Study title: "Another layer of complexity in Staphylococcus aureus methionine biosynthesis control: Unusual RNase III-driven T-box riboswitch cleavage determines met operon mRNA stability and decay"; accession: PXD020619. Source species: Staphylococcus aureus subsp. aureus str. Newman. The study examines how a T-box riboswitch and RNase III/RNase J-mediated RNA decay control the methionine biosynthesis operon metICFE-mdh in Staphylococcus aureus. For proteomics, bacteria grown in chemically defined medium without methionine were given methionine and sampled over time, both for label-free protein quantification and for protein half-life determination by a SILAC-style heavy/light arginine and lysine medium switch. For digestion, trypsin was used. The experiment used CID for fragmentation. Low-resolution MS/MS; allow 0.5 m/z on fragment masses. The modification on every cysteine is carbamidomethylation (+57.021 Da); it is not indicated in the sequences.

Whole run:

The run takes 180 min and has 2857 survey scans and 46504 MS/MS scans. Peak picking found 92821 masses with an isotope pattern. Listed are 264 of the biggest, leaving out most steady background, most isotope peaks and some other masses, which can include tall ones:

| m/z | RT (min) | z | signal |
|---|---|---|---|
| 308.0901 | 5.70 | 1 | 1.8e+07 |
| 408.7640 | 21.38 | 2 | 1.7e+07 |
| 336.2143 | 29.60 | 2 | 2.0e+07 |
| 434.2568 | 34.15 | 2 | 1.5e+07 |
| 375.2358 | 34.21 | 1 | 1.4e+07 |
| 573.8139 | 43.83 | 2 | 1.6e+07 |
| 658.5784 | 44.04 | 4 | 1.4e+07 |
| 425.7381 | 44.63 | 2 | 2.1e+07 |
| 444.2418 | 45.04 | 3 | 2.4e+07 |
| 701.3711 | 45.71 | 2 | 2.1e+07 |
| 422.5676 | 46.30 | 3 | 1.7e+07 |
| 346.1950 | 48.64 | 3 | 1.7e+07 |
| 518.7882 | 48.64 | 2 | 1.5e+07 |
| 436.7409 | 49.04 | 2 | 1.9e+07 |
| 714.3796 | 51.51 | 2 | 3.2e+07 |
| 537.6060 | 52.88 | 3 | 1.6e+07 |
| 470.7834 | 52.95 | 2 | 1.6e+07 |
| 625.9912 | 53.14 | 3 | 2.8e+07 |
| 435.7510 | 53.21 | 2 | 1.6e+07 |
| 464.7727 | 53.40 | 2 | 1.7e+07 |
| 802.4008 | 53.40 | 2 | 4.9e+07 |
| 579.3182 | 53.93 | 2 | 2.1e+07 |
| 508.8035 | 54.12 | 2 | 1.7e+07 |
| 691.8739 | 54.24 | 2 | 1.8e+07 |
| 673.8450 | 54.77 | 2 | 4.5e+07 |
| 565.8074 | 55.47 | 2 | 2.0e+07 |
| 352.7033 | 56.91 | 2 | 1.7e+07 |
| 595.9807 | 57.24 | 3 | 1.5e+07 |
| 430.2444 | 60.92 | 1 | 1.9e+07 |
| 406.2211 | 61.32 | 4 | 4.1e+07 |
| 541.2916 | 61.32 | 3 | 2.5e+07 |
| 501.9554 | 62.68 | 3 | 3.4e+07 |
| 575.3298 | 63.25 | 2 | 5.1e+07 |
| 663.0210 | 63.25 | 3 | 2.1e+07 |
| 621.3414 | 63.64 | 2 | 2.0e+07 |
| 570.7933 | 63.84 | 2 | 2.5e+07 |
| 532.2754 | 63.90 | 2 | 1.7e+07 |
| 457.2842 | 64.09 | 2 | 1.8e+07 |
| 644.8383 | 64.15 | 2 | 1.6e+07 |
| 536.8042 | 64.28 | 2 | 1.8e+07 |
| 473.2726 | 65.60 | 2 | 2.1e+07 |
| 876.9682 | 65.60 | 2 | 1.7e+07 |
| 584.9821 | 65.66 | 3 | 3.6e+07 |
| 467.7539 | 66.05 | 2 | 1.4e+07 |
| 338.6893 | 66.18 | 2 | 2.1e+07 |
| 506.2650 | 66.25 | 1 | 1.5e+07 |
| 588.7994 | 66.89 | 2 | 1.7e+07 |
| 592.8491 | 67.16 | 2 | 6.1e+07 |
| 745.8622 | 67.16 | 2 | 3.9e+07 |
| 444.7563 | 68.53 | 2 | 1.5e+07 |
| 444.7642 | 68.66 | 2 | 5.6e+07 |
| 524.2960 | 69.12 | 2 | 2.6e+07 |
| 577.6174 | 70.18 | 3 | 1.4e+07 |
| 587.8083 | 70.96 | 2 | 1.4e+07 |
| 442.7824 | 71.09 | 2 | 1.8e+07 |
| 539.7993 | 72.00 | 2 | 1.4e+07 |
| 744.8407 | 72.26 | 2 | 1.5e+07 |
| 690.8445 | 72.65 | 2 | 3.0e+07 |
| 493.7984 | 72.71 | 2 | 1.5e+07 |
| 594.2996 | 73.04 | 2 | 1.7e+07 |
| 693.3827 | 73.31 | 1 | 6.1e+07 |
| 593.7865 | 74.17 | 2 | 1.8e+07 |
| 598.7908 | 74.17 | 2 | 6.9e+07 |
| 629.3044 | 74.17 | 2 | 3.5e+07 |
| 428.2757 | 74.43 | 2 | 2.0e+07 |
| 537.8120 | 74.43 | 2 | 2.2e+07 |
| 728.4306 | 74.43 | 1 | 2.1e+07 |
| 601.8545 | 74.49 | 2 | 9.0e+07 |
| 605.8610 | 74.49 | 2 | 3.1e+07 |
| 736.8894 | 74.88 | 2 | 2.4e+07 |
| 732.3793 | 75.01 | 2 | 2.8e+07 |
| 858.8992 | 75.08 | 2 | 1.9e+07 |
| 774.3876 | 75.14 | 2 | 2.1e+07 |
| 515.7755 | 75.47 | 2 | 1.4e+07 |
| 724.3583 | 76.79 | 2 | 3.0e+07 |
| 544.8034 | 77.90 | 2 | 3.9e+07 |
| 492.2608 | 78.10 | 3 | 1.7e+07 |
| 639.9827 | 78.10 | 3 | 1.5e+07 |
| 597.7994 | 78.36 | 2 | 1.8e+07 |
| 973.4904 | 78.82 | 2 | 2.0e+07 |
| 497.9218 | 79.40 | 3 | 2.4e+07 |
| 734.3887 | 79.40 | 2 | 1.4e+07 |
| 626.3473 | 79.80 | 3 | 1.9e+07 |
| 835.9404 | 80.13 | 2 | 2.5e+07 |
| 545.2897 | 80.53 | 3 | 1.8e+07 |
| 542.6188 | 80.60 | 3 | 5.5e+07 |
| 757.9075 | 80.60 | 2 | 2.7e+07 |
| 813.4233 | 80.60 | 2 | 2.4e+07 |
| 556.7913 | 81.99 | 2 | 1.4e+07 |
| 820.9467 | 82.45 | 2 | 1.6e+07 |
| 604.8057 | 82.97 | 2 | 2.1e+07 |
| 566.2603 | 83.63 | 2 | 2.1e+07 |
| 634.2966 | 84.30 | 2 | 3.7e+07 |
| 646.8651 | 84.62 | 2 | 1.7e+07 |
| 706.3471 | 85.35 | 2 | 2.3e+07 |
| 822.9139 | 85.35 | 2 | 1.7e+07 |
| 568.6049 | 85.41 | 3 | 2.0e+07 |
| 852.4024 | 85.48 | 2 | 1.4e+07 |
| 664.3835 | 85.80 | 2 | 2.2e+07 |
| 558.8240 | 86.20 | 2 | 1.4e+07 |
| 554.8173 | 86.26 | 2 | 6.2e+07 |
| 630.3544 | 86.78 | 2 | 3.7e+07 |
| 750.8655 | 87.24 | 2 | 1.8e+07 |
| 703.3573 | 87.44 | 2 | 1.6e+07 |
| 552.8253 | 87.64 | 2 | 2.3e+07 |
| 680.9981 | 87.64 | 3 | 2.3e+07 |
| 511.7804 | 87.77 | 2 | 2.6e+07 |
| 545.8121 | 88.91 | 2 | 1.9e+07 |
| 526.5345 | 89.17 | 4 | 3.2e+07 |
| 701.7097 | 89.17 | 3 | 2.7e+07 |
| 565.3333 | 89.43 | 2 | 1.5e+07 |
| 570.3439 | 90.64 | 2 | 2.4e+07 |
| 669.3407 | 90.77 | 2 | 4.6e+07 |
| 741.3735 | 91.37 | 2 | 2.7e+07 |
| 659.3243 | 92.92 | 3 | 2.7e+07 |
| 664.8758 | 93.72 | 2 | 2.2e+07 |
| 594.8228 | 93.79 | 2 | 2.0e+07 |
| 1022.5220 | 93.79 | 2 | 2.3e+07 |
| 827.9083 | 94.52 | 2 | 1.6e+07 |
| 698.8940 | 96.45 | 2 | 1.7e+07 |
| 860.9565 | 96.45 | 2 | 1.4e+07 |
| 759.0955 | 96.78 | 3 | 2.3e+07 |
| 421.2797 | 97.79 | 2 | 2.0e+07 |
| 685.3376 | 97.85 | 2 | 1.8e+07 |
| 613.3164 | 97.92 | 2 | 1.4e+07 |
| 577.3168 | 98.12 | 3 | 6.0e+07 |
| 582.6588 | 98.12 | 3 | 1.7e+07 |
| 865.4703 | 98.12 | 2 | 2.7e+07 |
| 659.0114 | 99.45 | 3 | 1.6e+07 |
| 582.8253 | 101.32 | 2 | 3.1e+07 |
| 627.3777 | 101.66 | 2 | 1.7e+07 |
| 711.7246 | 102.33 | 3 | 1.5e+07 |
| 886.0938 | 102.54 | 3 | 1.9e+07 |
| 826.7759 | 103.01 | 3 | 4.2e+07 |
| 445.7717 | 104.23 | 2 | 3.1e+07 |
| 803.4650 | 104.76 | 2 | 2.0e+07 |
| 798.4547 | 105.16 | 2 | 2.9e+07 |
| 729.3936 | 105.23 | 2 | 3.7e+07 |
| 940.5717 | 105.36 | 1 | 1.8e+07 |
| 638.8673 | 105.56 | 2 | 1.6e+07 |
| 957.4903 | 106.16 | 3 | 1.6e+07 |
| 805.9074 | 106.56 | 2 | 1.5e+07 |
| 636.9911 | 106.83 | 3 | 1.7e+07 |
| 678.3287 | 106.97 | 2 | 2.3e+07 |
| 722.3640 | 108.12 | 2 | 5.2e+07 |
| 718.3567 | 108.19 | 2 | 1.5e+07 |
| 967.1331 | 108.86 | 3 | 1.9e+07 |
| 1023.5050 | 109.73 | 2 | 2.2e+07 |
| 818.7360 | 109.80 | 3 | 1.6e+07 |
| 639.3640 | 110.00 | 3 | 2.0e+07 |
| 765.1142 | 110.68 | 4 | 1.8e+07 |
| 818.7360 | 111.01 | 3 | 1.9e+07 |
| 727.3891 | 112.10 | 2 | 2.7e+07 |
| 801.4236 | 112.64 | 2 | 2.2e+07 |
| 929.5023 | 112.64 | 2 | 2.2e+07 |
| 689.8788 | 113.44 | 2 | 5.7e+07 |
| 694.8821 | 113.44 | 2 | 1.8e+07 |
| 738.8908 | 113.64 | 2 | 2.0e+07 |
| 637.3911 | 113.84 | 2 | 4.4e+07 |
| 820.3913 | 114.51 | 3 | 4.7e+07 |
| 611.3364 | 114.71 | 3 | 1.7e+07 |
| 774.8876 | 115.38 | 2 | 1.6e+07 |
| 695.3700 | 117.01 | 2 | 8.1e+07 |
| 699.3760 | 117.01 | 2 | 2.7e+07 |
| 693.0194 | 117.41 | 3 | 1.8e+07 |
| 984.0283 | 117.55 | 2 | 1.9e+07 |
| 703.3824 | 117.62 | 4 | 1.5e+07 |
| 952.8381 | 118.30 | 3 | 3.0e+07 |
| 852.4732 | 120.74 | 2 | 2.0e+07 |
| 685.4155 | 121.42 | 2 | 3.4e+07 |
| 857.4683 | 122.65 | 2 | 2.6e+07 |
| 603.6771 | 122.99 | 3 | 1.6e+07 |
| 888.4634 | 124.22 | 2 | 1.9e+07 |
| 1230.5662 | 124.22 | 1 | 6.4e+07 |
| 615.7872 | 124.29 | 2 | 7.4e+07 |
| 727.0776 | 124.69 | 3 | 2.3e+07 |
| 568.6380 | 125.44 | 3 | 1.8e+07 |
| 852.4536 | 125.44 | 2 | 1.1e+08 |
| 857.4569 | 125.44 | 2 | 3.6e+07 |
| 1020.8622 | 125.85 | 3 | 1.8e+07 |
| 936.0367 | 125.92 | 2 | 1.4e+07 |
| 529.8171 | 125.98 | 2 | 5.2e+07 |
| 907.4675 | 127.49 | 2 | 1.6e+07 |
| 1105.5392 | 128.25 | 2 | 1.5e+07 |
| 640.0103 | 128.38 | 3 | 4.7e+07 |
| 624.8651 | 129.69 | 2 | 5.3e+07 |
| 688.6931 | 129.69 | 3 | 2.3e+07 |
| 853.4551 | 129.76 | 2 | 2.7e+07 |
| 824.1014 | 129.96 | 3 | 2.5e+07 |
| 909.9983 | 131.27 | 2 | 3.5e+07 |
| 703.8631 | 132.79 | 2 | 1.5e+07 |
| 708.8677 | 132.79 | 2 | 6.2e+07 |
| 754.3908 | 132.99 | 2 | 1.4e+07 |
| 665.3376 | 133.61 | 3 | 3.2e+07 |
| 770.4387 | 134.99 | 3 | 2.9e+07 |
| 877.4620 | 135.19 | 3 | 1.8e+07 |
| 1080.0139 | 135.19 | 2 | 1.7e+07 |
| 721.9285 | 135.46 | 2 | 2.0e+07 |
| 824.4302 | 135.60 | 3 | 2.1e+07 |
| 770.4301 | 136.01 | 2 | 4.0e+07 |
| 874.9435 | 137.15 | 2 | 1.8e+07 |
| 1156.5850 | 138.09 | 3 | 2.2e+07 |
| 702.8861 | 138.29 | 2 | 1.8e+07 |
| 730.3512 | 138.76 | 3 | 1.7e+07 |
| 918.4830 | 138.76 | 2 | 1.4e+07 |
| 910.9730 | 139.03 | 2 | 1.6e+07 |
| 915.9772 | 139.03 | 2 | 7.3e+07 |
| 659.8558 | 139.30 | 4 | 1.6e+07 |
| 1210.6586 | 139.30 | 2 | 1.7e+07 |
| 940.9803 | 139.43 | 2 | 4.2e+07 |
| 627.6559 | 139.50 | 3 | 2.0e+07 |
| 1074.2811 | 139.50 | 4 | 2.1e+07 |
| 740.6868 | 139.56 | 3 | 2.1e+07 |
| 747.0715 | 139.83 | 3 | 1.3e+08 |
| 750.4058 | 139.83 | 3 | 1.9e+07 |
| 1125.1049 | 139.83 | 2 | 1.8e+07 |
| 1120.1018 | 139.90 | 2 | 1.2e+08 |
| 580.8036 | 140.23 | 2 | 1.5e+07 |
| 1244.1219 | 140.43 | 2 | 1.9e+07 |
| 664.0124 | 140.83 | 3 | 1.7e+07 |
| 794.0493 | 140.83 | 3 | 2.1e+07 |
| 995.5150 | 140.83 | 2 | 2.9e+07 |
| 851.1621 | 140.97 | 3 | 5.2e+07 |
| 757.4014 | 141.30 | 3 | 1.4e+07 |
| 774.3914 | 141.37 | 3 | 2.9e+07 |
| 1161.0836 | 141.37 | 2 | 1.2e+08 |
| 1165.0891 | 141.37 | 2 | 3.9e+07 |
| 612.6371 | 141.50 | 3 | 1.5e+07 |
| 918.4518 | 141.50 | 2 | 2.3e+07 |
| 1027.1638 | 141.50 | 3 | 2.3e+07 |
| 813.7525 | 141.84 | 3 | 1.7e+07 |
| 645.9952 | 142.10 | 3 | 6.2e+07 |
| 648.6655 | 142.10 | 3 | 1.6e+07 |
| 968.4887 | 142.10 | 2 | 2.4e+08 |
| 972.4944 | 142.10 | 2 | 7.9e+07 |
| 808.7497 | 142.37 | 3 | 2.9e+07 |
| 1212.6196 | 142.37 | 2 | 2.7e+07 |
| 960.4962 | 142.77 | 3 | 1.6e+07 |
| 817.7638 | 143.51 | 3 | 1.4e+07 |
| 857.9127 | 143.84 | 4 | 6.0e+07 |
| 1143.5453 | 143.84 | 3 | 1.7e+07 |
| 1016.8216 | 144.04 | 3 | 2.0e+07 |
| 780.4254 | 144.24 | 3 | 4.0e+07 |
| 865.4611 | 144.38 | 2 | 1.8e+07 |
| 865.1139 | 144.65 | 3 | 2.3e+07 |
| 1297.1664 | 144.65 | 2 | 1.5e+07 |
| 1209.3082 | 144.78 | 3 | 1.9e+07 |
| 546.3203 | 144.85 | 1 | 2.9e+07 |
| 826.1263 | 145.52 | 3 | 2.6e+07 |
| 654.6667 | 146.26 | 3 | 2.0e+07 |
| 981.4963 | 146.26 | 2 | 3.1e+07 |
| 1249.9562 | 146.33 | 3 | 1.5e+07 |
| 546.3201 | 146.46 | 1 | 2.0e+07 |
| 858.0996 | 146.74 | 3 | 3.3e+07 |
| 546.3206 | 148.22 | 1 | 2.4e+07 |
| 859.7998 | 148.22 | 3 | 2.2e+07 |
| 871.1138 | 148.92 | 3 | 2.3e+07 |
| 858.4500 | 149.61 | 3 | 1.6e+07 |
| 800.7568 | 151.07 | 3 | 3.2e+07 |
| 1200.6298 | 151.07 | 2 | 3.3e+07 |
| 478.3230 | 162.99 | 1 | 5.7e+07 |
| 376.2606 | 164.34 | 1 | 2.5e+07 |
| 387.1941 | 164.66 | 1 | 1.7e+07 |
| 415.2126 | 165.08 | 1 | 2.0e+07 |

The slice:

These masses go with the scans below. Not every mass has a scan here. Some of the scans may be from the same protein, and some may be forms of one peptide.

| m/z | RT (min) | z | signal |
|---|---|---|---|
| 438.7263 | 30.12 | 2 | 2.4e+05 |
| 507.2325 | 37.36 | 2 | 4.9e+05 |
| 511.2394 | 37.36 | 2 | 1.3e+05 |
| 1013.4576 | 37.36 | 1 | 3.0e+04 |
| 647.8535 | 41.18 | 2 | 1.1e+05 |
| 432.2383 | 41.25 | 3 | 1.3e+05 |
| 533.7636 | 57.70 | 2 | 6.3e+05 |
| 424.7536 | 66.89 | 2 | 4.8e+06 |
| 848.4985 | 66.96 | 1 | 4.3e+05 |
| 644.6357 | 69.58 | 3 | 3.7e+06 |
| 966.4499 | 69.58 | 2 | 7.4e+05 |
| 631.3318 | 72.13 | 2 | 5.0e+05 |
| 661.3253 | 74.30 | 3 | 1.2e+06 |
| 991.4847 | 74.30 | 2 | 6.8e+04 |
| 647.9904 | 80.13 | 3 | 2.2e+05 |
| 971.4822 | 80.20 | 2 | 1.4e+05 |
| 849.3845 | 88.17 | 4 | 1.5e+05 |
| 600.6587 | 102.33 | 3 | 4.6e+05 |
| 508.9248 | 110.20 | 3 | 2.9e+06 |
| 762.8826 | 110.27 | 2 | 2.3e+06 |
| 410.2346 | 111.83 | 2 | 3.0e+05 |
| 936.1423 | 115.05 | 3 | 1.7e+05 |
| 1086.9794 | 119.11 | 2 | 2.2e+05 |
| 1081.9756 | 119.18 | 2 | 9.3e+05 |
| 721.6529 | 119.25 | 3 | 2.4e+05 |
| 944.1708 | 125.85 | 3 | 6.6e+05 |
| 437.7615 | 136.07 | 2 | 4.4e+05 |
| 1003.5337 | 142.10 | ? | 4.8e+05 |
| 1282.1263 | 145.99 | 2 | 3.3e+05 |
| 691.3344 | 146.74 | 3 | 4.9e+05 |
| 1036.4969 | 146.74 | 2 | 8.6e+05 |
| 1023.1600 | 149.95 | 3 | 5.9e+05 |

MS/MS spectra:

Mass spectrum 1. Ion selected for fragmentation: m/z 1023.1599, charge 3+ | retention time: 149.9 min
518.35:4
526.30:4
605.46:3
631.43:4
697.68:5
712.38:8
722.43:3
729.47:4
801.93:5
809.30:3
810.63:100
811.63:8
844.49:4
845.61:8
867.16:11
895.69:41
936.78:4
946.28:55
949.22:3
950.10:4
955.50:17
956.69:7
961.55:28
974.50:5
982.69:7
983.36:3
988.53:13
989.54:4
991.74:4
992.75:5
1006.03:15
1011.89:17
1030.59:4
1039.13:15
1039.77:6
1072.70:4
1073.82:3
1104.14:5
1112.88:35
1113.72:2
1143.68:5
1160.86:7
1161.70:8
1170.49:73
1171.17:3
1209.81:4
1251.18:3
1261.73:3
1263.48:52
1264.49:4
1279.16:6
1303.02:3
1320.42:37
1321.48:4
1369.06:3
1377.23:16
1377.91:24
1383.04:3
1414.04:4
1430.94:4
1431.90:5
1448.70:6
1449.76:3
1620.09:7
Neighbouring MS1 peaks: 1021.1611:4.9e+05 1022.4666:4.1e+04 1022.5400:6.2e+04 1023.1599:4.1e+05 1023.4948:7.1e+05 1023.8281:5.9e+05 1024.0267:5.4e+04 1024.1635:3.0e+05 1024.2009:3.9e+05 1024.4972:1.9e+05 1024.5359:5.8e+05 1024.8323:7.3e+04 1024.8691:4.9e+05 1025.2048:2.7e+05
Marked peaks:
  518.35 y4
  631.43 y5
  845.61 y7
  1072.70 y9
  810.63 y14 2+
  867.16 y15 2+
  895.69 y16 2+
  946.28 y17 2+
  1039.13 y18 2+
  1112.88 y19 2+
  1170.49 y20 2+
  1263.48 y21 2+
  1320.42 y22 2+
  1377.23 y23 2+
  961.55 y24 3+
  729.47 b6
  844.49 b7
  1448.70 b12
  955.50 y24-H2O 3+ or y24-NH3 3+
  1073.82 y9 M+1
  1449.76 b12 M+1
Potential peptides:
1) DAQNNWDFWTGLPEALHQVTILMSDR[Label:13C(6)15N(4)] (firm, 99%)
Protein: Catalase (katA, Q99UE2) (or a close relative)

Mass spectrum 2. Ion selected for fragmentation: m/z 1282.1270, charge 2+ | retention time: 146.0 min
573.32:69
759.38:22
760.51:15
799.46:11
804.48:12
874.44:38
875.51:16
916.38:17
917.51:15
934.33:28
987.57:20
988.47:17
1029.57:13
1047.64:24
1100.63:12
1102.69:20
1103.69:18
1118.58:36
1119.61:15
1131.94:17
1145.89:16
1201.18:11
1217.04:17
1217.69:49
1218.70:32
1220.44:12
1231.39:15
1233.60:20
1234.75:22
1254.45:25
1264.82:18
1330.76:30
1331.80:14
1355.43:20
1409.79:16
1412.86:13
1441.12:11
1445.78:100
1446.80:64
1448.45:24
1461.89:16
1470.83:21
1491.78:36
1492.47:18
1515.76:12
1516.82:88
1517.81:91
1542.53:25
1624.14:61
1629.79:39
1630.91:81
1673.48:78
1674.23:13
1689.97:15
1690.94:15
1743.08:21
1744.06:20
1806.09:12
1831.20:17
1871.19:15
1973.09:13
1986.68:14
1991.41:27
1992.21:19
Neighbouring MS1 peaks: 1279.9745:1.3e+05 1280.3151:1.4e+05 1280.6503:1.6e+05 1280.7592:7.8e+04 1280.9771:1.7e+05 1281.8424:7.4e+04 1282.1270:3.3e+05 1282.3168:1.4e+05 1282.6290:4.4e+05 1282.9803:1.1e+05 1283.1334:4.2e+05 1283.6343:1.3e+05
Marked peaks:
  573.32 y5
  759.38 y6
  874.44 y7
  987.57 y8
  1102.69 y9
  1217.69 y10
  1330.76 y11
  1445.78 y12
  1516.82 y13
  1629.79 y14
  1743.08 y15
  1871.19 y16
  934.33 b8
  1047.64 b9
  1118.58 b10
  1233.60 b11
  1461.89 b13
  1689.97 b15
  804.48 b7-NH3
  916.38 b8-H2O
  1029.57 b9-H2O
  1100.63 b10-H2O
  1973.09 b17-H2O
  875.51 y7 M+1
  1119.61 b10 M+1
  1218.70 y10 M+1
  1331.80 y11 M+1
  1446.80 y12 M+1
  1517.81 y13 M+1
  1690.94 b15 M+1
  1744.06 y15 M+1
Potential peptides:
1) ITEYADQLLADLDDLDWPESLK (firm, 99%)
Protein: Leucine--tRNA ligase (leuS, A6QHU1)

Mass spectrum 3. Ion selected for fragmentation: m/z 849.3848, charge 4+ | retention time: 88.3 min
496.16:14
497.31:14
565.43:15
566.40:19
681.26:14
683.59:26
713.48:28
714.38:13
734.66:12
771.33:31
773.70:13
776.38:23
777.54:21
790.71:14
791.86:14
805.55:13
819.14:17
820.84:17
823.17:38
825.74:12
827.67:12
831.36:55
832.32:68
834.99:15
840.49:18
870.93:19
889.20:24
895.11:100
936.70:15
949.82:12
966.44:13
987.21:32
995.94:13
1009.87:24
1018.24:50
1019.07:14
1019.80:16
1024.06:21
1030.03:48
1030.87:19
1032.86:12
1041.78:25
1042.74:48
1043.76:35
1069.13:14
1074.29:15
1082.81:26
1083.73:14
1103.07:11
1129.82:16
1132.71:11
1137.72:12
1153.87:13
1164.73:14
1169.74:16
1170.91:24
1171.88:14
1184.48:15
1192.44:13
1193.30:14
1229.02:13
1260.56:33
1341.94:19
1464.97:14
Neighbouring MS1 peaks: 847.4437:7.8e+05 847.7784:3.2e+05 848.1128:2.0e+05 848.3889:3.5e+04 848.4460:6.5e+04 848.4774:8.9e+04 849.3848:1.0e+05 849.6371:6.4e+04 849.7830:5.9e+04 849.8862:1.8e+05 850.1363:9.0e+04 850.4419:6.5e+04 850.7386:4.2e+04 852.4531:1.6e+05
Marked peaks:
  566.40 y5
  713.48 y6
  936.70 y15 2+
  1018.24 y16 2+
  1082.81 y17 2+
  1192.44 y19 2+
  966.44 b16 2+
  1341.94 b22 2+
  895.11 b22 3+
  987.21 b24 3+
  831.36 b8-NH3
  714.38 y6 M+1
Potential peptides:
1) K[Label:13C(6)15N(2)]PPFPTDGYGYEYNQR[Label:13C(6)15N(4)]QDDDNYFEQPGK[Label:13C(6)15N(2)] (firm, 99%)
Protein: Catalase (katA, Q99UE2) (or a close relative)

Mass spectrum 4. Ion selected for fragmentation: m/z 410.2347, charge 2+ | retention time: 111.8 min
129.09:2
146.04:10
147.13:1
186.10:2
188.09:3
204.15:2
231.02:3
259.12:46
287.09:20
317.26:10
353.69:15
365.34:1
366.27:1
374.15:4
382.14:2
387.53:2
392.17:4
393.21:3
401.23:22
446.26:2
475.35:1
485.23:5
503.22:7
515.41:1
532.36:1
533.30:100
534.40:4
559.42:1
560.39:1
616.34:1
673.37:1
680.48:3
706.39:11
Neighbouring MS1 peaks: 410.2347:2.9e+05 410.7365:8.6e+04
Marked peaks:
  204.15 y2
  317.26 y3
  446.26 y4
  533.30 y5
  680.48 y6
  287.09 b2
  374.15 b3
  503.22 b4
  616.34 b5
  673.37 b6
  485.23 b4-H2O
  259.12 a2
  401.23 prec-H2O 2+
  534.40 y5 M+1
Potential peptides:
1) [Delta:H(2)C(2)]-IFSEIGK (tentative, 45%)
Protein: Catalase (katA, Q99UE2) (or a close relative), if the peptide is right

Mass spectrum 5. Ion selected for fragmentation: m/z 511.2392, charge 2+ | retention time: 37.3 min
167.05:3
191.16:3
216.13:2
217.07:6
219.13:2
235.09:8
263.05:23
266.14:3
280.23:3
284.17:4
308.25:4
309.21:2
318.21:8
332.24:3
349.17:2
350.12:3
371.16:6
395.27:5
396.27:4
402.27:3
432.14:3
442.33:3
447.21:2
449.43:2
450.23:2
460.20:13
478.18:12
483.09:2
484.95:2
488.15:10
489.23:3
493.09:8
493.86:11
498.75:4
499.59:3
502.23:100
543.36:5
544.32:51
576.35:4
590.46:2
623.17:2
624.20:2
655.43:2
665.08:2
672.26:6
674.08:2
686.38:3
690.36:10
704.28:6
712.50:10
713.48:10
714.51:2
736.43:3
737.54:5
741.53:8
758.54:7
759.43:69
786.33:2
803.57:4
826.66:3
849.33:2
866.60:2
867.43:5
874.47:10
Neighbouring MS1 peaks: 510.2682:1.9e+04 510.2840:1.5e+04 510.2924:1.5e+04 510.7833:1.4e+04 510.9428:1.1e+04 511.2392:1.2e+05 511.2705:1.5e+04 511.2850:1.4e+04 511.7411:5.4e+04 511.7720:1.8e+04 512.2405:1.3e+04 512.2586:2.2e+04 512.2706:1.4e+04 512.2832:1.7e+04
Marked peaks:
  318.21 y2
  447.21 y3
  544.32 y4
  672.26 y5
  759.43 y6
  874.47 y7
  263.05 b2
  350.12 b3
  478.18 b4
  704.28 b6
  867.43 b7
  655.43 y5-NH3
  332.24 b3-H2O
  460.20 b4-H2O
  686.38 b6-H2O
  849.33 b7-H2O
  235.09 a2
  502.23 prec-H2O 2+
Potential peptides:
1) FDSQPEYK[Label:13C(6)15N(2)] (firm, 99%)
Protein: Catalase (katA, Q99UE2) (or a close relative)

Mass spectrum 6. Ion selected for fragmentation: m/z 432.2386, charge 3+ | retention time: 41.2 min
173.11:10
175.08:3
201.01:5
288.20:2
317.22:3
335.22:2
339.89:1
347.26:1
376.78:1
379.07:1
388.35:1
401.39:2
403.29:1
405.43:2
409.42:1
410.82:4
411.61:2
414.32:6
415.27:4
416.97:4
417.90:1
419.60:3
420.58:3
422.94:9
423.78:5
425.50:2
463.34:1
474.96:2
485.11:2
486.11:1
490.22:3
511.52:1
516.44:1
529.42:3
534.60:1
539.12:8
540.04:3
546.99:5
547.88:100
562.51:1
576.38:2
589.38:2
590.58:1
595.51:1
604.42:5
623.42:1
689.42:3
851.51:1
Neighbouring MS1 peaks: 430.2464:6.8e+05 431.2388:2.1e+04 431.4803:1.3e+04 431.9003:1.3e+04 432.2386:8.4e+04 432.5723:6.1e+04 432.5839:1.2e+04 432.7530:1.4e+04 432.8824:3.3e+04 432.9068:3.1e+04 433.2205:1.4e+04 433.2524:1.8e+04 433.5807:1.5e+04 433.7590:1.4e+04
Marked peaks:
  589.38 y5
  490.22 y8 2+
  547.88 y9 2+
  604.42 y10 2+
  201.01 b2
  410.82 b7 2+
  173.11 a2
  288.20 a3
Potential peptides:
1) SLDKVYNQTVK (firm, 99%)
Protein: Leucine--tRNA ligase (leuS, A6QHU1)

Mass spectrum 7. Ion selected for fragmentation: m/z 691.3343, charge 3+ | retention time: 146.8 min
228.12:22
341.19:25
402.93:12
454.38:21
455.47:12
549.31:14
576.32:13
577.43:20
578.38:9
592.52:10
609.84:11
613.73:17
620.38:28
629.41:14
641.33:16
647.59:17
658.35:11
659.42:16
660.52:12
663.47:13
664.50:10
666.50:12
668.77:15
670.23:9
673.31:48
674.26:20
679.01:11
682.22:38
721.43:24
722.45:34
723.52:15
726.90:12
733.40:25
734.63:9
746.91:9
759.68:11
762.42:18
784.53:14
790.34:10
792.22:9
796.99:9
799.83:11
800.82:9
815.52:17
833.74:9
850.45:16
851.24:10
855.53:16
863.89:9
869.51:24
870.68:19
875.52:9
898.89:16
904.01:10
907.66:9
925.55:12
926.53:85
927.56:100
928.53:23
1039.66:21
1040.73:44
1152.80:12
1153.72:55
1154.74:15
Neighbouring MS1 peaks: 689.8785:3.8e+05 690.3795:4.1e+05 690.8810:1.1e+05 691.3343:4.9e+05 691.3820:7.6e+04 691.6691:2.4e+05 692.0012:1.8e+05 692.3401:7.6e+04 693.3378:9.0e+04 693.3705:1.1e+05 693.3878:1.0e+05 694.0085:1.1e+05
Marked peaks:
  549.31 y4
  620.38 y5
  733.40 y6
  402.93 y7 2+
  875.52 y8
  629.41 y12 2+
  815.52 b6
  726.90 b13 2+
  762.42 b14 2+
  855.53 b15 2+
  898.89 b16 2+ or y16 2+
Potential peptides:
1) LYEMFMGPLDAAIAWSEK (good, 90%)
Protein: Leucine--tRNA ligase (leuS, A6QHU1)

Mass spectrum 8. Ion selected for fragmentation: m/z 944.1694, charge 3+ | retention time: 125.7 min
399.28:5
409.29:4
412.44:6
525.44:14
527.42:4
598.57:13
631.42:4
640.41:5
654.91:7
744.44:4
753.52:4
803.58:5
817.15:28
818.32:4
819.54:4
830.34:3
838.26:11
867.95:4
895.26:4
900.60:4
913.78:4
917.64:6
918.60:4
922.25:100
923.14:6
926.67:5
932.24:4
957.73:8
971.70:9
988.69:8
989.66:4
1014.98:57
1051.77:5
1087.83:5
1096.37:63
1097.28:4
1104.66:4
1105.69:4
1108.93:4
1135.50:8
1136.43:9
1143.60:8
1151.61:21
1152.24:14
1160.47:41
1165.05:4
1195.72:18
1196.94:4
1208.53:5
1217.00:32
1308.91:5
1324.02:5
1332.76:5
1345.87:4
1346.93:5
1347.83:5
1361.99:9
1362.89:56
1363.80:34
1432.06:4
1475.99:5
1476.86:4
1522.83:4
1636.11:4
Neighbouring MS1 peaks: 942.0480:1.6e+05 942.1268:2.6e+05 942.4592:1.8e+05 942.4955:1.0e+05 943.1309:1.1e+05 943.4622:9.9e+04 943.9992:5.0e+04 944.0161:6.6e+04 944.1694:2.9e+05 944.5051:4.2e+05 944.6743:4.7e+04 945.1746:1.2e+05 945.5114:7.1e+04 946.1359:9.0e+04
Marked peaks:
  527.42 y4
  753.52 y6
  1195.72 y10
  598.57 y10 2+
  1308.91 y11
  817.15 y14 2+
  922.25 y16 2+
  957.73 y17 2+
  1014.98 y18 2+
  1160.47 y20 2+
  1217.00 y21 2+
  1324.02 y23 2+
  399.28 b4
  803.58 b7
  917.64 b8
  988.69 b9
  1522.83 b14
  1636.11 b15
  900.60 b8-NH3
  971.70 b9-NH3
  1143.60 b21-H2O 2+
  1096.37 y19 2+ or b20 2+
  918.60 b8 M+1
  989.66 b9 M+1
Potential peptides:
1) ALDVIQYNAPLPNILPESEIIENHK (firm, 99%)
Protein: Mannose-6-phosphate isomerase (manA1, A0A0H3K9U0)

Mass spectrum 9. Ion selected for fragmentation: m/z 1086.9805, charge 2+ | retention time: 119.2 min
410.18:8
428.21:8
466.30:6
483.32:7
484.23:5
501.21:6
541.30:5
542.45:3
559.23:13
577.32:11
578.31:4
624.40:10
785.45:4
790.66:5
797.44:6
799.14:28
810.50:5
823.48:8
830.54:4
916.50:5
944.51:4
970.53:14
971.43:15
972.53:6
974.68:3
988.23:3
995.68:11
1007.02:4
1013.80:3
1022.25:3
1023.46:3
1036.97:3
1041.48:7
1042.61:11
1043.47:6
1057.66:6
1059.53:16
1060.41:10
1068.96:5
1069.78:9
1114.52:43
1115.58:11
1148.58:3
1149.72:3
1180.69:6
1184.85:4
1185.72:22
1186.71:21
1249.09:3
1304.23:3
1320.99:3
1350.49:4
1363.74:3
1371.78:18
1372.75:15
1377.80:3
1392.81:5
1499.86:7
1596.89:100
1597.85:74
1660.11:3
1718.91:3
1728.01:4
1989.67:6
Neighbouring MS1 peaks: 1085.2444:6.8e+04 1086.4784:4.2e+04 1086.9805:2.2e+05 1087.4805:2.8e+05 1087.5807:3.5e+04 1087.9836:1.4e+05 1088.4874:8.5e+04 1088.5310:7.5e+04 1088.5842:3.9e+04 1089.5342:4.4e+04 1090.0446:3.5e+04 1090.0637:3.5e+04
Marked peaks:
  624.40 y4
  810.50 y5
  970.53 y6
  1057.66 y7
  1114.52 y8
  1185.72 y9
  1371.78 y10
  1499.86 y11
  1596.89 y12
  799.14 y12 2+
  1728.01 y13
  577.32 b5
  1059.53 b9
  1363.74 b12
  428.21 b4-H2O
  559.23 b5-H2O
  785.45 b7-NH3
  971.43 b8-NH3
  1041.48 b9-H2O
  1042.61 b9-NH3
  578.31 b5 M+1
  972.53 b8-NH3 M+1
  1043.47 b9-NH3 M+1
  1060.41 b9 M+1
  1115.58 y8 M+1
  1372.75 y10 M+1
  1597.85 y12 M+1
Potential peptides:
1) ETNTMPQWAGSCWYYLR[Label:13C(6)15N(4)] (firm, 99%)
Protein: Leucine--tRNA ligase (leuS, A6QHU1)

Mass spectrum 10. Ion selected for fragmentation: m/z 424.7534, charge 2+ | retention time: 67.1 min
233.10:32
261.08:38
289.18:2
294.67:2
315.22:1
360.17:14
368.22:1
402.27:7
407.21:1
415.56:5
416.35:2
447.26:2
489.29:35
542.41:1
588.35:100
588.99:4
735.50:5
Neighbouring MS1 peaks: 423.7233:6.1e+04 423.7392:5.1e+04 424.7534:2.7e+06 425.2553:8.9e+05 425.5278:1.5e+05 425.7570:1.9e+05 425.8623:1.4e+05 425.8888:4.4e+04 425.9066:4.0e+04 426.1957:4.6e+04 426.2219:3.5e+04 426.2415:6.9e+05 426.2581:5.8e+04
Marked peaks:
  289.18 y2
  402.27 y3
  489.29 y4
  588.35 y5
  735.50 y6
  261.08 b2
  360.17 b3
  447.26 b4
  542.41 b5-H2O
  233.10 a2
Potential peptides:
1) LFVSLNR (firm, 99%)
Protein: Catalase (katA, Q99UE2) (or a close relative)

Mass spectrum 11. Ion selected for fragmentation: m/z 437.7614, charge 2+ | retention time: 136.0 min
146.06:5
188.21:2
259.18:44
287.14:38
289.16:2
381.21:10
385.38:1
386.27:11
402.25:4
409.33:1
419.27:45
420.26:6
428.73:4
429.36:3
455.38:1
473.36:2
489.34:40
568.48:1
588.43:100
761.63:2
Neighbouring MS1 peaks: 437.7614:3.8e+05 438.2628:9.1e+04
Marked peaks: no ion series assigned
Potential peptides: no peptide assigned

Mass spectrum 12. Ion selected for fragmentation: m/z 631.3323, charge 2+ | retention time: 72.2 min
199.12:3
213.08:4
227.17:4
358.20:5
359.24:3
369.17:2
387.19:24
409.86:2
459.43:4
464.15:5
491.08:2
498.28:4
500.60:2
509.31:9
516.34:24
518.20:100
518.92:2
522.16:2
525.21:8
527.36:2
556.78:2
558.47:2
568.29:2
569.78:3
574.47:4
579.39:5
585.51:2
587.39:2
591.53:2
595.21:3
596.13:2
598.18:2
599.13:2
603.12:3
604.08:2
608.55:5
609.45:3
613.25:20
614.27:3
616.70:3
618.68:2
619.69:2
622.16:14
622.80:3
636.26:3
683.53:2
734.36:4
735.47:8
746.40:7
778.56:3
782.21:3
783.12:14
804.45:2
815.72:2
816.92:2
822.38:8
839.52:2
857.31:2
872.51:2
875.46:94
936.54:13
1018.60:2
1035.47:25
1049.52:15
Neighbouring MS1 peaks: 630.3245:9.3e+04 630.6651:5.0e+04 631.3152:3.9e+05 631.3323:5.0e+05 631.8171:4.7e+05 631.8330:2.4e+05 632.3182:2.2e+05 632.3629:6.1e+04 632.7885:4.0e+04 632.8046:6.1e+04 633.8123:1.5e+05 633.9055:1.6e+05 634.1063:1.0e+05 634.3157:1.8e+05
Marked peaks:
  464.15 y4
  579.39 y5
  636.26 y6
  735.47 y7
  822.38 y8
  936.54 y9
  1049.52 y10
  525.21 y10 2+
  213.08 b2
  527.36 b5
  516.34 y10-H2O 2+
  509.31 b5-H2O
  622.16 prec-H2O 2+
Potential peptides:
1) LVINSVGDMASR (firm, 99%)
Protein: Histidine--tRNA ligase (hisS, A6QHH3)

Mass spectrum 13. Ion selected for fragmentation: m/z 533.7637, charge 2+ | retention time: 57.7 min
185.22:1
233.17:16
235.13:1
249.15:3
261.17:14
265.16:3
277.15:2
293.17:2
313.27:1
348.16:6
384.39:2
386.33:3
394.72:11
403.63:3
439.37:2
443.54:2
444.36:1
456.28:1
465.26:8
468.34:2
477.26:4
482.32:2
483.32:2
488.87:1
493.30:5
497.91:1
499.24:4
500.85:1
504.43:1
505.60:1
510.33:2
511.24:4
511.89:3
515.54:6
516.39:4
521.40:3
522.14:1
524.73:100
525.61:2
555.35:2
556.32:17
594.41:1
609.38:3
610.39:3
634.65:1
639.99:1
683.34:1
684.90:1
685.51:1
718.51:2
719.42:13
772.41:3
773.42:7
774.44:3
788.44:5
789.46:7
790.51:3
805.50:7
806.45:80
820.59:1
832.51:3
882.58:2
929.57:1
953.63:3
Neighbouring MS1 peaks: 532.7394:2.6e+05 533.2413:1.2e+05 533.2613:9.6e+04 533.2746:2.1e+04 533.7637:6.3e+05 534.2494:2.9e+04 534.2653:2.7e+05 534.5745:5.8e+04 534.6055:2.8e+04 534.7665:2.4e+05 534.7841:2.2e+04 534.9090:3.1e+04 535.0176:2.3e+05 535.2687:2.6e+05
Marked peaks:
  499.24 y4
  556.32 y5
  719.42 y6
  806.45 y7
  477.26 y8 2+
  261.17 b2
  348.16 b3
  511.24 b4
  482.32 y4-NH3
  788.44 y7-H2O
  394.72 y7-H2O 2+
  493.30 b4-H2O
  233.17 a2
  524.73 prec-H2O 2+
Potential peptides:
1) LFSYGDAQR[Label:13C(6)15N(4)] (firm, 99%)
Protein: Catalase (katA, Q99UE2) (or a close relative)

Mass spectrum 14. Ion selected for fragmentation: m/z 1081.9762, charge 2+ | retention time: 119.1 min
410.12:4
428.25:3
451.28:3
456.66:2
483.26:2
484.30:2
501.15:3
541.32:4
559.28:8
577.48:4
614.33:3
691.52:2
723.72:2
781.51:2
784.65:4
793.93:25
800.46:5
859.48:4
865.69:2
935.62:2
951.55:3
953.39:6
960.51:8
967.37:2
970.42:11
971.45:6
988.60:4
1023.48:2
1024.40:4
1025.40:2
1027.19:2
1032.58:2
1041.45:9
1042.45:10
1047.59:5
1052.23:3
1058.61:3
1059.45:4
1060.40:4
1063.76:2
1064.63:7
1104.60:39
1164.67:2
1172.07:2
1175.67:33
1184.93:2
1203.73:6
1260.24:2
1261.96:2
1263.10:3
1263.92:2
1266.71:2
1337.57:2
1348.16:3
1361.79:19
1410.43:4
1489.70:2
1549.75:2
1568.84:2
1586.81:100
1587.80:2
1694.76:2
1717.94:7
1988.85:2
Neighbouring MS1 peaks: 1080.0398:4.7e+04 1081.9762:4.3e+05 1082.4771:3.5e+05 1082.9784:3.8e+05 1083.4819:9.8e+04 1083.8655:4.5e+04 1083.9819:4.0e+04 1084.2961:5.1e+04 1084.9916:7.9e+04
Relative to scan 9, the neutral mass is about 10.01 Da lighter. The peaks in common include scan 9's b5 and b9. Moved by the same mass: scan 9's y4 to 614.33, y5 to 800.46, y6 to 960.51, y7 to 1047.59, y8 to 1104.60.
Marked peaks:
  451.28 y3
  614.33 y4
  800.46 y5
  960.51 y6
  1047.59 y7
  1104.60 y8
  1175.67 y9
  1361.79 y10
  1489.70 y11
  1586.81 y12
  793.93 y12 2+
  1717.94 y13
  859.48 y13 2+
  577.48 b5
  988.60 b8
  1059.45 b9
  1203.73 b11
  1549.75 b13
  1988.85 b16
  1568.84 y12-H2O
  428.25 b4-H2O
  559.28 b5-H2O
  784.65 b7-H2O
  970.42 b8-H2O
  1041.45 b9-H2O
  1042.45 b9-NH3
  1694.76 b14-H2O
  1587.80 y12 M+1
Potential peptides:
1) ETNTMPQWAGSCWYYLR (firm, 99%)
Protein: Leucine--tRNA ligase (leuS, A6QHU1)

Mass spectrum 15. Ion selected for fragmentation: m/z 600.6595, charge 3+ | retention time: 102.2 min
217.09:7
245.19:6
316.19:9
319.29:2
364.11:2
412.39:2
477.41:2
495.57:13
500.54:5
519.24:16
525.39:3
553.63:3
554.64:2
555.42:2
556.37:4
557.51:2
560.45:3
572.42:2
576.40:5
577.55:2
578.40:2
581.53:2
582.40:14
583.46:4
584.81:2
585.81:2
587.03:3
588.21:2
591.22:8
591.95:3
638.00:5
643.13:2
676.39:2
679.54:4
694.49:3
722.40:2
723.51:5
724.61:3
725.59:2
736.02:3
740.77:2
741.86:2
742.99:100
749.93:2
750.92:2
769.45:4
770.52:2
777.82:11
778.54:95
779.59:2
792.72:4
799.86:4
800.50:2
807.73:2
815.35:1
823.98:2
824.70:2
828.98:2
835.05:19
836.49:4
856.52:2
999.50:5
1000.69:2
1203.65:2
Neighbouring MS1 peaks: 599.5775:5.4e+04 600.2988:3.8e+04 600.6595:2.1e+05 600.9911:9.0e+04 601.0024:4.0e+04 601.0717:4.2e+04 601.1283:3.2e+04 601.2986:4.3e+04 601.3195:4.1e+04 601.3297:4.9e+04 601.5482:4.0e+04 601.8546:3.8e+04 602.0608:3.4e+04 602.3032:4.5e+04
Marked peaks:
  856.52 y7
  1203.65 y10
  638.00 y11 2+
  742.99 y13 2+
  495.57 y13 3+
  778.54 y14 2+
  519.24 y14 3+
  835.05 y15 2+
  245.19 b2
  316.19 b3
  769.45 y14-H2O 2+
  217.09 a2
Potential peptides:
1) MLAPIAPHIGEELWSK[Label:13C(6)15N(2)] (firm, 99%)
Protein: Leucine--tRNA ligase (leuS, A6QHU1)

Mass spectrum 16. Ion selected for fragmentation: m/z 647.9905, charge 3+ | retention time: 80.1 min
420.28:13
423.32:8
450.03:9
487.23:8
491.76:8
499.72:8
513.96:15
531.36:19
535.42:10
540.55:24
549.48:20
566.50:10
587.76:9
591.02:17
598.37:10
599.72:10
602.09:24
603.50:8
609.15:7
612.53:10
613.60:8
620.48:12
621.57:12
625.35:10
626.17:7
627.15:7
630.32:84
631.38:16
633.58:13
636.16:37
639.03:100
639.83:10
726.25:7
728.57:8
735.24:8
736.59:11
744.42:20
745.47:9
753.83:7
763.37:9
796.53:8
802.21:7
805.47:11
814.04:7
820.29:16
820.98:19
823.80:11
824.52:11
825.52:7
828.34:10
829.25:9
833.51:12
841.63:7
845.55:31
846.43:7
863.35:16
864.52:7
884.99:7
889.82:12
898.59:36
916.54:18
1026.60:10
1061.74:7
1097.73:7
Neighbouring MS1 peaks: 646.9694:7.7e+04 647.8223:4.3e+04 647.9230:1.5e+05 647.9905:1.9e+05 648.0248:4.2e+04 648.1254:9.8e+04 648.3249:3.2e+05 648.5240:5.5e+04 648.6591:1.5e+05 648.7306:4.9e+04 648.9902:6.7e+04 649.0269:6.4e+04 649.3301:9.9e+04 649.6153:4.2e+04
Marked peaks:
  420.28 y4
  630.32 y6
  744.42 y7
  845.55 y8
  916.54 y9
  728.57 y14 2+
  487.23 b5
  1026.60 b10
  513.96 b10 2+
  549.48 b11 2+
  805.47 b16 2+
  898.59 b18 2+
  591.02 b12-H2O 2+
  796.53 b16-H2O 2+
  540.55 y10 2+ or b11-H2O 2+
  631.38 y6 M+1
  745.47 y7 M+1
Potential peptides:
1) DKSGVFTGAYATNPLSGEK (firm, 99%)
Protein: Leucine--tRNA ligase (leuS, A6QHU1)

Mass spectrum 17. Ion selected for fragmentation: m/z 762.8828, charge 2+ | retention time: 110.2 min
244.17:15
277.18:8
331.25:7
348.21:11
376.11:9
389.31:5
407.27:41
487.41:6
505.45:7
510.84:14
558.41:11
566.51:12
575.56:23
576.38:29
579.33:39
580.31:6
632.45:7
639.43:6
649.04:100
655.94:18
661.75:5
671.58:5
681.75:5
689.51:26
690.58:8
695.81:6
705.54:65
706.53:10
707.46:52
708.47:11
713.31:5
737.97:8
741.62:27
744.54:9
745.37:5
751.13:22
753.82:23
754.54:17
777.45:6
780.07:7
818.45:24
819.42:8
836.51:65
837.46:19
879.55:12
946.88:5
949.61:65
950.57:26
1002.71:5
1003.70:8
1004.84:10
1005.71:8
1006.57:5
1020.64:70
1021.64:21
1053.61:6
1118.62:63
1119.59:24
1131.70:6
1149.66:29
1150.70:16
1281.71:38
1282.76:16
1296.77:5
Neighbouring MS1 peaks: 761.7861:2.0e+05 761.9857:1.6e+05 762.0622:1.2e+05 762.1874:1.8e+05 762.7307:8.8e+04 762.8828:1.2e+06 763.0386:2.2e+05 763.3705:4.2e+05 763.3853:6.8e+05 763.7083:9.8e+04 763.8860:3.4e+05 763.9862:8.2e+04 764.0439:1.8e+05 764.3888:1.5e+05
Marked peaks:
  244.17 y2
  407.27 y3
  579.33 y5
  707.46 y6
  836.51 y7
  949.61 y8
  1020.64 y9
  510.84 y9 2+
  1149.66 y10
  575.56 y10 2+
  1296.77 y11
  649.04 y11 2+
  705.54 y12 2+
  576.38 b5
  689.51 b6
  818.45 b7
  1118.62 b10
  1281.71 b11
  389.31 y3-H2O
  1002.71 y9-H2O
  1131.70 y10-H2O
  566.51 y10-H2O 2+
  487.41 b4-H2O
  558.41 b5-H2O
  348.21 a3
  753.82 prec-H2O 2+
  580.31 y5 M+1
  690.58 b6 M+1
  708.47 y6 M+1
  837.46 y7 M+1
  950.57 y8 M+1
  1021.64 y9 M+1
  1119.59 b10 M+1
  1150.70 y10 M+1
  1282.76 b11 M+1
Potential peptides:
1) DLFEAIEKGDYPK (firm, 99%)
Protein: Catalase (katA, Q99UE2) (or a close relative)

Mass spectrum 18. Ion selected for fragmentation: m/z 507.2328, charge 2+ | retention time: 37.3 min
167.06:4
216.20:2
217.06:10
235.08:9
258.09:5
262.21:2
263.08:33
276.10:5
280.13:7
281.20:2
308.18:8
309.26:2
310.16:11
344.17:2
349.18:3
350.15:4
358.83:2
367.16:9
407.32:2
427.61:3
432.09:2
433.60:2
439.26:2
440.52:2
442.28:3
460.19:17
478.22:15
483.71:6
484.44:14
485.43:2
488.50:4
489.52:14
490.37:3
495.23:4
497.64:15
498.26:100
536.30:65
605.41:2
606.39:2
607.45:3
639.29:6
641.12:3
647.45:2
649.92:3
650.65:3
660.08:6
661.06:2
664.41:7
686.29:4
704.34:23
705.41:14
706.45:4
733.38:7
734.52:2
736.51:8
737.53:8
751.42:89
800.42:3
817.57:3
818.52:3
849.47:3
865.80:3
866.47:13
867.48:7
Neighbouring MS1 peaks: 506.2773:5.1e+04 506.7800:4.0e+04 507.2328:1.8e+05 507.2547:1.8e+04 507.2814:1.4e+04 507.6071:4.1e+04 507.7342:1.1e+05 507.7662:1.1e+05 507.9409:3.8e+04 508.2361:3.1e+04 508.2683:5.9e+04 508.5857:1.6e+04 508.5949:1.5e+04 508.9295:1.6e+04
Compared with scan 5, the neutral mass is about 8.01 Da lighter. Shared peaks include that scan's b2, b3, b4 and b6. Shifted by that mass: that scan's y2 to 310.16, y3 to 439.26, y4 to 536.30, y5 to 664.41, y6 to 751.42.
Marked peaks:
  310.16 y2
  439.26 y3
  536.30 y4
  664.41 y5
  751.42 y6
  866.47 y7
  263.08 b2
  350.15 b3
  478.22 b4
  704.34 b6
  733.38 y6-H2O
  460.19 b4-H2O
  686.29 b6-H2O
  235.08 a2
  498.26 prec-H2O 2+
  705.41 b6 M+1
  734.52 y6-H2O M+1
Potential peptides:
1) FDSQPEYK (firm, 99%)
Protein: Catalase (katA, Q99UE2) (or a close relative)

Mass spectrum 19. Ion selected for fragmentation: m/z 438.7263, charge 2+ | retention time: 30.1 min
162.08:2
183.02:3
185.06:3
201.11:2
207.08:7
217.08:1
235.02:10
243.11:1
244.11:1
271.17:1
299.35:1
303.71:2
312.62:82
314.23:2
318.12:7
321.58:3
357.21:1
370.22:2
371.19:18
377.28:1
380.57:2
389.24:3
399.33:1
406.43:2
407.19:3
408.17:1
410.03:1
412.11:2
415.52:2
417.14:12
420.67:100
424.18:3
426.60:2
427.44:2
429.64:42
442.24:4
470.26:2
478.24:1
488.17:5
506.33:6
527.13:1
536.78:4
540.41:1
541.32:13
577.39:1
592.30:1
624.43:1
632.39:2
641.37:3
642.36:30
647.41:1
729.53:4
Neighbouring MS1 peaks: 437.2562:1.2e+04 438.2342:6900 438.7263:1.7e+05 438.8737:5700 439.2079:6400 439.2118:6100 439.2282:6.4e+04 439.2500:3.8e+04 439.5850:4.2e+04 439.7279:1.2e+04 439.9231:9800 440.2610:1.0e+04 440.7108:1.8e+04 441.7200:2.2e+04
Marked peaks:
  185.06 y1
  371.19 y3
  442.24 y4
  541.32 y5
  642.36 y6
  729.53 y7
  235.02 b2
  506.33 b5
  424.18 y4-H2O
  318.12 b3-H2O
  417.14 b4-H2O
  488.17 b5-H2O
  207.08 a2
  407.19 a4
  429.64 prec-H2O 2+
Potential peptides:
1) FSTVAGER[Label:13C(6)15N(4)] (firm, 99%)
Protein: Catalase (katA, Q99UE2) (or a close relative)

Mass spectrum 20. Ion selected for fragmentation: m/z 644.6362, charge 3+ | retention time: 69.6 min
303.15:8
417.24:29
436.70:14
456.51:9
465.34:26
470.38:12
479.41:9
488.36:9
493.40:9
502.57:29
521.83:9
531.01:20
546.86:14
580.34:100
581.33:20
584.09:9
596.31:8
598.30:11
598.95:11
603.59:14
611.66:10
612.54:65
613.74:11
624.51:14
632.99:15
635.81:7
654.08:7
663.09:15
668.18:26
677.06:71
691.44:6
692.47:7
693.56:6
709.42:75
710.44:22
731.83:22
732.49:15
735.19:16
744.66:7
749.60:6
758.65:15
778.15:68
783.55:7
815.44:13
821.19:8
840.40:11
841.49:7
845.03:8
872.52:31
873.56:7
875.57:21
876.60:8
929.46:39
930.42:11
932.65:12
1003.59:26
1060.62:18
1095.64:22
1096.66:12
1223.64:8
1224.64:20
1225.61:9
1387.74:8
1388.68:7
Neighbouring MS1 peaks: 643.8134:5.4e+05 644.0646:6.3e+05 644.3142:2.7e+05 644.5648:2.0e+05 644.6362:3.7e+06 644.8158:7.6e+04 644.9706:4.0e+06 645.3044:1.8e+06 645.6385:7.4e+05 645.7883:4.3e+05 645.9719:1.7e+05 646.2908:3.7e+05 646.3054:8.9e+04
Marked peaks:
  303.15 y2
  417.24 y3
  580.34 y4
  709.42 y5
  872.52 y6
  929.46 y7
  465.34 y7 2+
  546.86 y8 2+
  632.99 y10 2+
  731.83 y12 2+
  470.38 b4
  783.55 b7
  840.40 b8
  1003.59 b9
  502.57 b9 2+
  1060.62 b10
  531.01 b10 2+
  1223.64 b11
  612.54 b11 2+
  677.06 b12 2+
  758.65 b13 2+
  815.44 b14 2+
  691.44 y5-H2O
  692.47 y5-NH3
  845.03 y14-H2O 2+
  493.40 b9-H2O 2+
  521.83 b10-H2O 2+
  603.59 b11-H2O 2+
  749.60 b13-H2O 2+
  581.33 y4 M+1
  710.44 y5 M+1
  841.49 b8 M+1
  873.56 y6 M+1
  930.42 y7 M+1
Potential peptides:
1) KPPFPTDGYGYEYNQR (firm, 99%)
Protein: Catalase (katA, Q99UE2) (or a close relative)

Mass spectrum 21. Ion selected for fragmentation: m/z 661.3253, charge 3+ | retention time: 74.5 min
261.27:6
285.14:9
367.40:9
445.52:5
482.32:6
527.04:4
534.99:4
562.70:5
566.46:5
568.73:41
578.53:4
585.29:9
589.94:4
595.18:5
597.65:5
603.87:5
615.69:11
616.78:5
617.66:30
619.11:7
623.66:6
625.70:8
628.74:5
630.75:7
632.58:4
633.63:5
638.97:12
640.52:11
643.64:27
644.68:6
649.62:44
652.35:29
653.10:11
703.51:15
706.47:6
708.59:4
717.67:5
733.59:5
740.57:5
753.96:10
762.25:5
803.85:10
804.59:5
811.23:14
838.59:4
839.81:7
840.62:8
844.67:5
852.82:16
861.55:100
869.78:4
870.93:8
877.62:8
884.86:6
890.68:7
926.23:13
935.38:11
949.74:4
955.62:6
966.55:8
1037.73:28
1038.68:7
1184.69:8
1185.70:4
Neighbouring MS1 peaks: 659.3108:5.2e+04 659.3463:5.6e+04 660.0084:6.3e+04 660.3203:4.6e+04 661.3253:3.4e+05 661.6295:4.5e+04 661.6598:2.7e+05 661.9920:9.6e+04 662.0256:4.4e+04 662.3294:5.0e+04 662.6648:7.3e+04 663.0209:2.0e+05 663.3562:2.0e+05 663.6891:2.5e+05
Marked peaks:
  367.40 y6 2+
  703.51 y13 2+
  753.96 y14 2+
  811.23 y15 2+
  861.55 y16 2+
  935.38 y17 2+
  261.27 b2
  762.25 b7
  840.62 b16 2+
  285.14 y2-H2O
  568.73 y16-H2O 3+
  926.23 y17-H2O 2+
Potential peptides:
1) IFTNTANAMEGVTDDVKR (firm, 99%)
Protein: Catalase (katA, Q99UE2)

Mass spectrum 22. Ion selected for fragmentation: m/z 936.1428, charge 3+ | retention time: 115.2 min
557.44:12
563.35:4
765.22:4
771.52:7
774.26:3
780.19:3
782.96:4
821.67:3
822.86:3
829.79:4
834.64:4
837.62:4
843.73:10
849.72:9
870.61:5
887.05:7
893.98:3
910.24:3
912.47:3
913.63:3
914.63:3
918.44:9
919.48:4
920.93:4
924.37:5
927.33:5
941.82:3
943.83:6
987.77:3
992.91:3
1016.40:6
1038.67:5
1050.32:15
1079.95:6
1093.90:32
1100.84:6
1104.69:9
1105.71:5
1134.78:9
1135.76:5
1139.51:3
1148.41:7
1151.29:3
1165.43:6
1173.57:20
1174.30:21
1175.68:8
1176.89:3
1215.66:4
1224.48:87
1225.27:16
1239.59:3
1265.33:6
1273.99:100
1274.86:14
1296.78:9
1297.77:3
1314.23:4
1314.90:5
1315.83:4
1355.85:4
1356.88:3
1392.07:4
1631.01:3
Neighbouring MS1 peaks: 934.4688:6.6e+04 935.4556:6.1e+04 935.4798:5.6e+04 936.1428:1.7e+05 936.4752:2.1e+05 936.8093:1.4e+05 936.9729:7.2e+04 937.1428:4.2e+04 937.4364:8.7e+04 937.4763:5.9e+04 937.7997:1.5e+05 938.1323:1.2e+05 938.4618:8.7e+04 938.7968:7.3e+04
Marked peaks:
  1134.78 y10
  1050.32 y19 2+
  1093.90 y20 2+
  1173.57 y21 2+
  1224.48 y22 2+
  849.72 y23 3+
  1273.99 y23 2+ or b23 2+
  1135.76 y10 M+1
Potential peptides:
1) FIVTCSNVIDESGHLPNNIVSSYIK (firm, 99%)
Protein: Uncharacterized protein (NWMN_0795, A0A0H3KBP9)

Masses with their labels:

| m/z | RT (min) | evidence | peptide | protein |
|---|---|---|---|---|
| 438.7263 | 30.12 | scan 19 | FSTVAGER[Label:13C(6)15N(4)] | katA (or a close relative) |
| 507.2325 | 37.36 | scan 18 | FDSQPEYK | katA (or a close relative) |
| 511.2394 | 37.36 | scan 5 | FDSQPEYK[Label:13C(6)15N(2)] | katA (or a close relative) |
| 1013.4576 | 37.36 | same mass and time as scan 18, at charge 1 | FDSQPEYK | katA (or a close relative) |
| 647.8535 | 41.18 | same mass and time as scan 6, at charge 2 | SLDKVYNQTVK | leuS |
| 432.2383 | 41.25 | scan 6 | SLDKVYNQTVK | leuS |
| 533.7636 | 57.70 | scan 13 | LFSYGDAQR[Label:13C(6)15N(4)] | katA (or a close relative) |
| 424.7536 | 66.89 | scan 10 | LFVSLNR | katA (or a close relative) |
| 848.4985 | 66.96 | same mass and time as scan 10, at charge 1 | LFVSLNR | katA (or a close relative) |
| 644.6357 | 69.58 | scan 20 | KPPFPTDGYGYEYNQR | katA (or a close relative) |
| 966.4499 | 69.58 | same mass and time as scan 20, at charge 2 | KPPFPTDGYGYEYNQR | katA (or a close relative) |
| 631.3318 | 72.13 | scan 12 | LVINSVGDMASR | hisS |
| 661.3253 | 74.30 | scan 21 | IFTNTANAMEGVTDDVKR | katA |
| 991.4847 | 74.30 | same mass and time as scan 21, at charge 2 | IFTNTANAMEGVTDDVKR | katA |
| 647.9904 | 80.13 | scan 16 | DKSGVFTGAYATNPLSGEK | leuS |
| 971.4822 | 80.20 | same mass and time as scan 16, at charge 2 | DKSGVFTGAYATNPLSGEK | leuS |
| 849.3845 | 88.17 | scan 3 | K[Label:13C(6)15N(2)]PPFPTDGYGYEYNQR[Label:13C(6)15N(4)]QDDDNYFEQPGK[Label:13C(6)15N(2)] | katA (or a close relative) |
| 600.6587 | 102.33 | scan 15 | MLAPIAPHIGEELWSK[Label:13C(6)15N(2)] | leuS |
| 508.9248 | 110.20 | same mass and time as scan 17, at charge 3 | DLFEAIEKGDYPK | katA (or a close relative) |
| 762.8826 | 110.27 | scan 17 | DLFEAIEKGDYPK | katA (or a close relative) |
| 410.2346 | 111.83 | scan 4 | [Delta:H(2)C(2)]-IFSEIGK (only a guess) | katA (or a close relative), if the peptide is right |
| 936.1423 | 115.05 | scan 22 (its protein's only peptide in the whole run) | FIVTCSNVIDESGHLPNNIVSSYIK | Uncharacterized protein (A0A0H3KBP9) (rests on one peptide) |
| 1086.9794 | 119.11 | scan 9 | ETNTMPQWAGSCWYYLR[Label:13C(6)15N(4)] | leuS |
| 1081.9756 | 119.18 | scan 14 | ETNTMPQWAGSCWYYLR | leuS |
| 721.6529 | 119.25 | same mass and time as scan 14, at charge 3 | ETNTMPQWAGSCWYYLR | leuS |
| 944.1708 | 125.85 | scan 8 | ALDVIQYNAPLPNILPESEIIENHK | manA1 |
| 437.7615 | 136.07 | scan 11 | unlabelled | - |
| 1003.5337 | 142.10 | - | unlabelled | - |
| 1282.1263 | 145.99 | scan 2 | ITEYADQLLADLDDLDWPESLK | leuS |
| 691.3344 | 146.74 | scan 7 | LYEMFMGPLDAAIAWSEK | leuS |
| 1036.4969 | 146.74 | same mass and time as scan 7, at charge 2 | LYEMFMGPLDAAIAWSEK | leuS |
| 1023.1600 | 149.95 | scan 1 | DAQNNWDFWTGLPEALHQVTILMSDR[Label:13C(6)15N(4)] | katA (or a close relative) |

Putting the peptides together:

- Scans 1, 3, 5, 10, 13, 17, 18, 19, 20 and 21: 9 peptides of Catalase (katA, Q99UE2). These scans cover residues 94-101, 141-147, 159-184, 245-257, 336-344, 397-432 and 445-462 of its 505 residues. 8 of the peptides could also come from a close relative. Scan 4 may belong here too.
- Scans 2, 6, 7, 9, 14, 15 and 16: 6 peptides of Leucine--tRNA ligase (leuS, A6QHU1). These scans cover residues 195-216, 300-318, 487-503, 602-619, 653-663 and 705-720 of its 805 residues.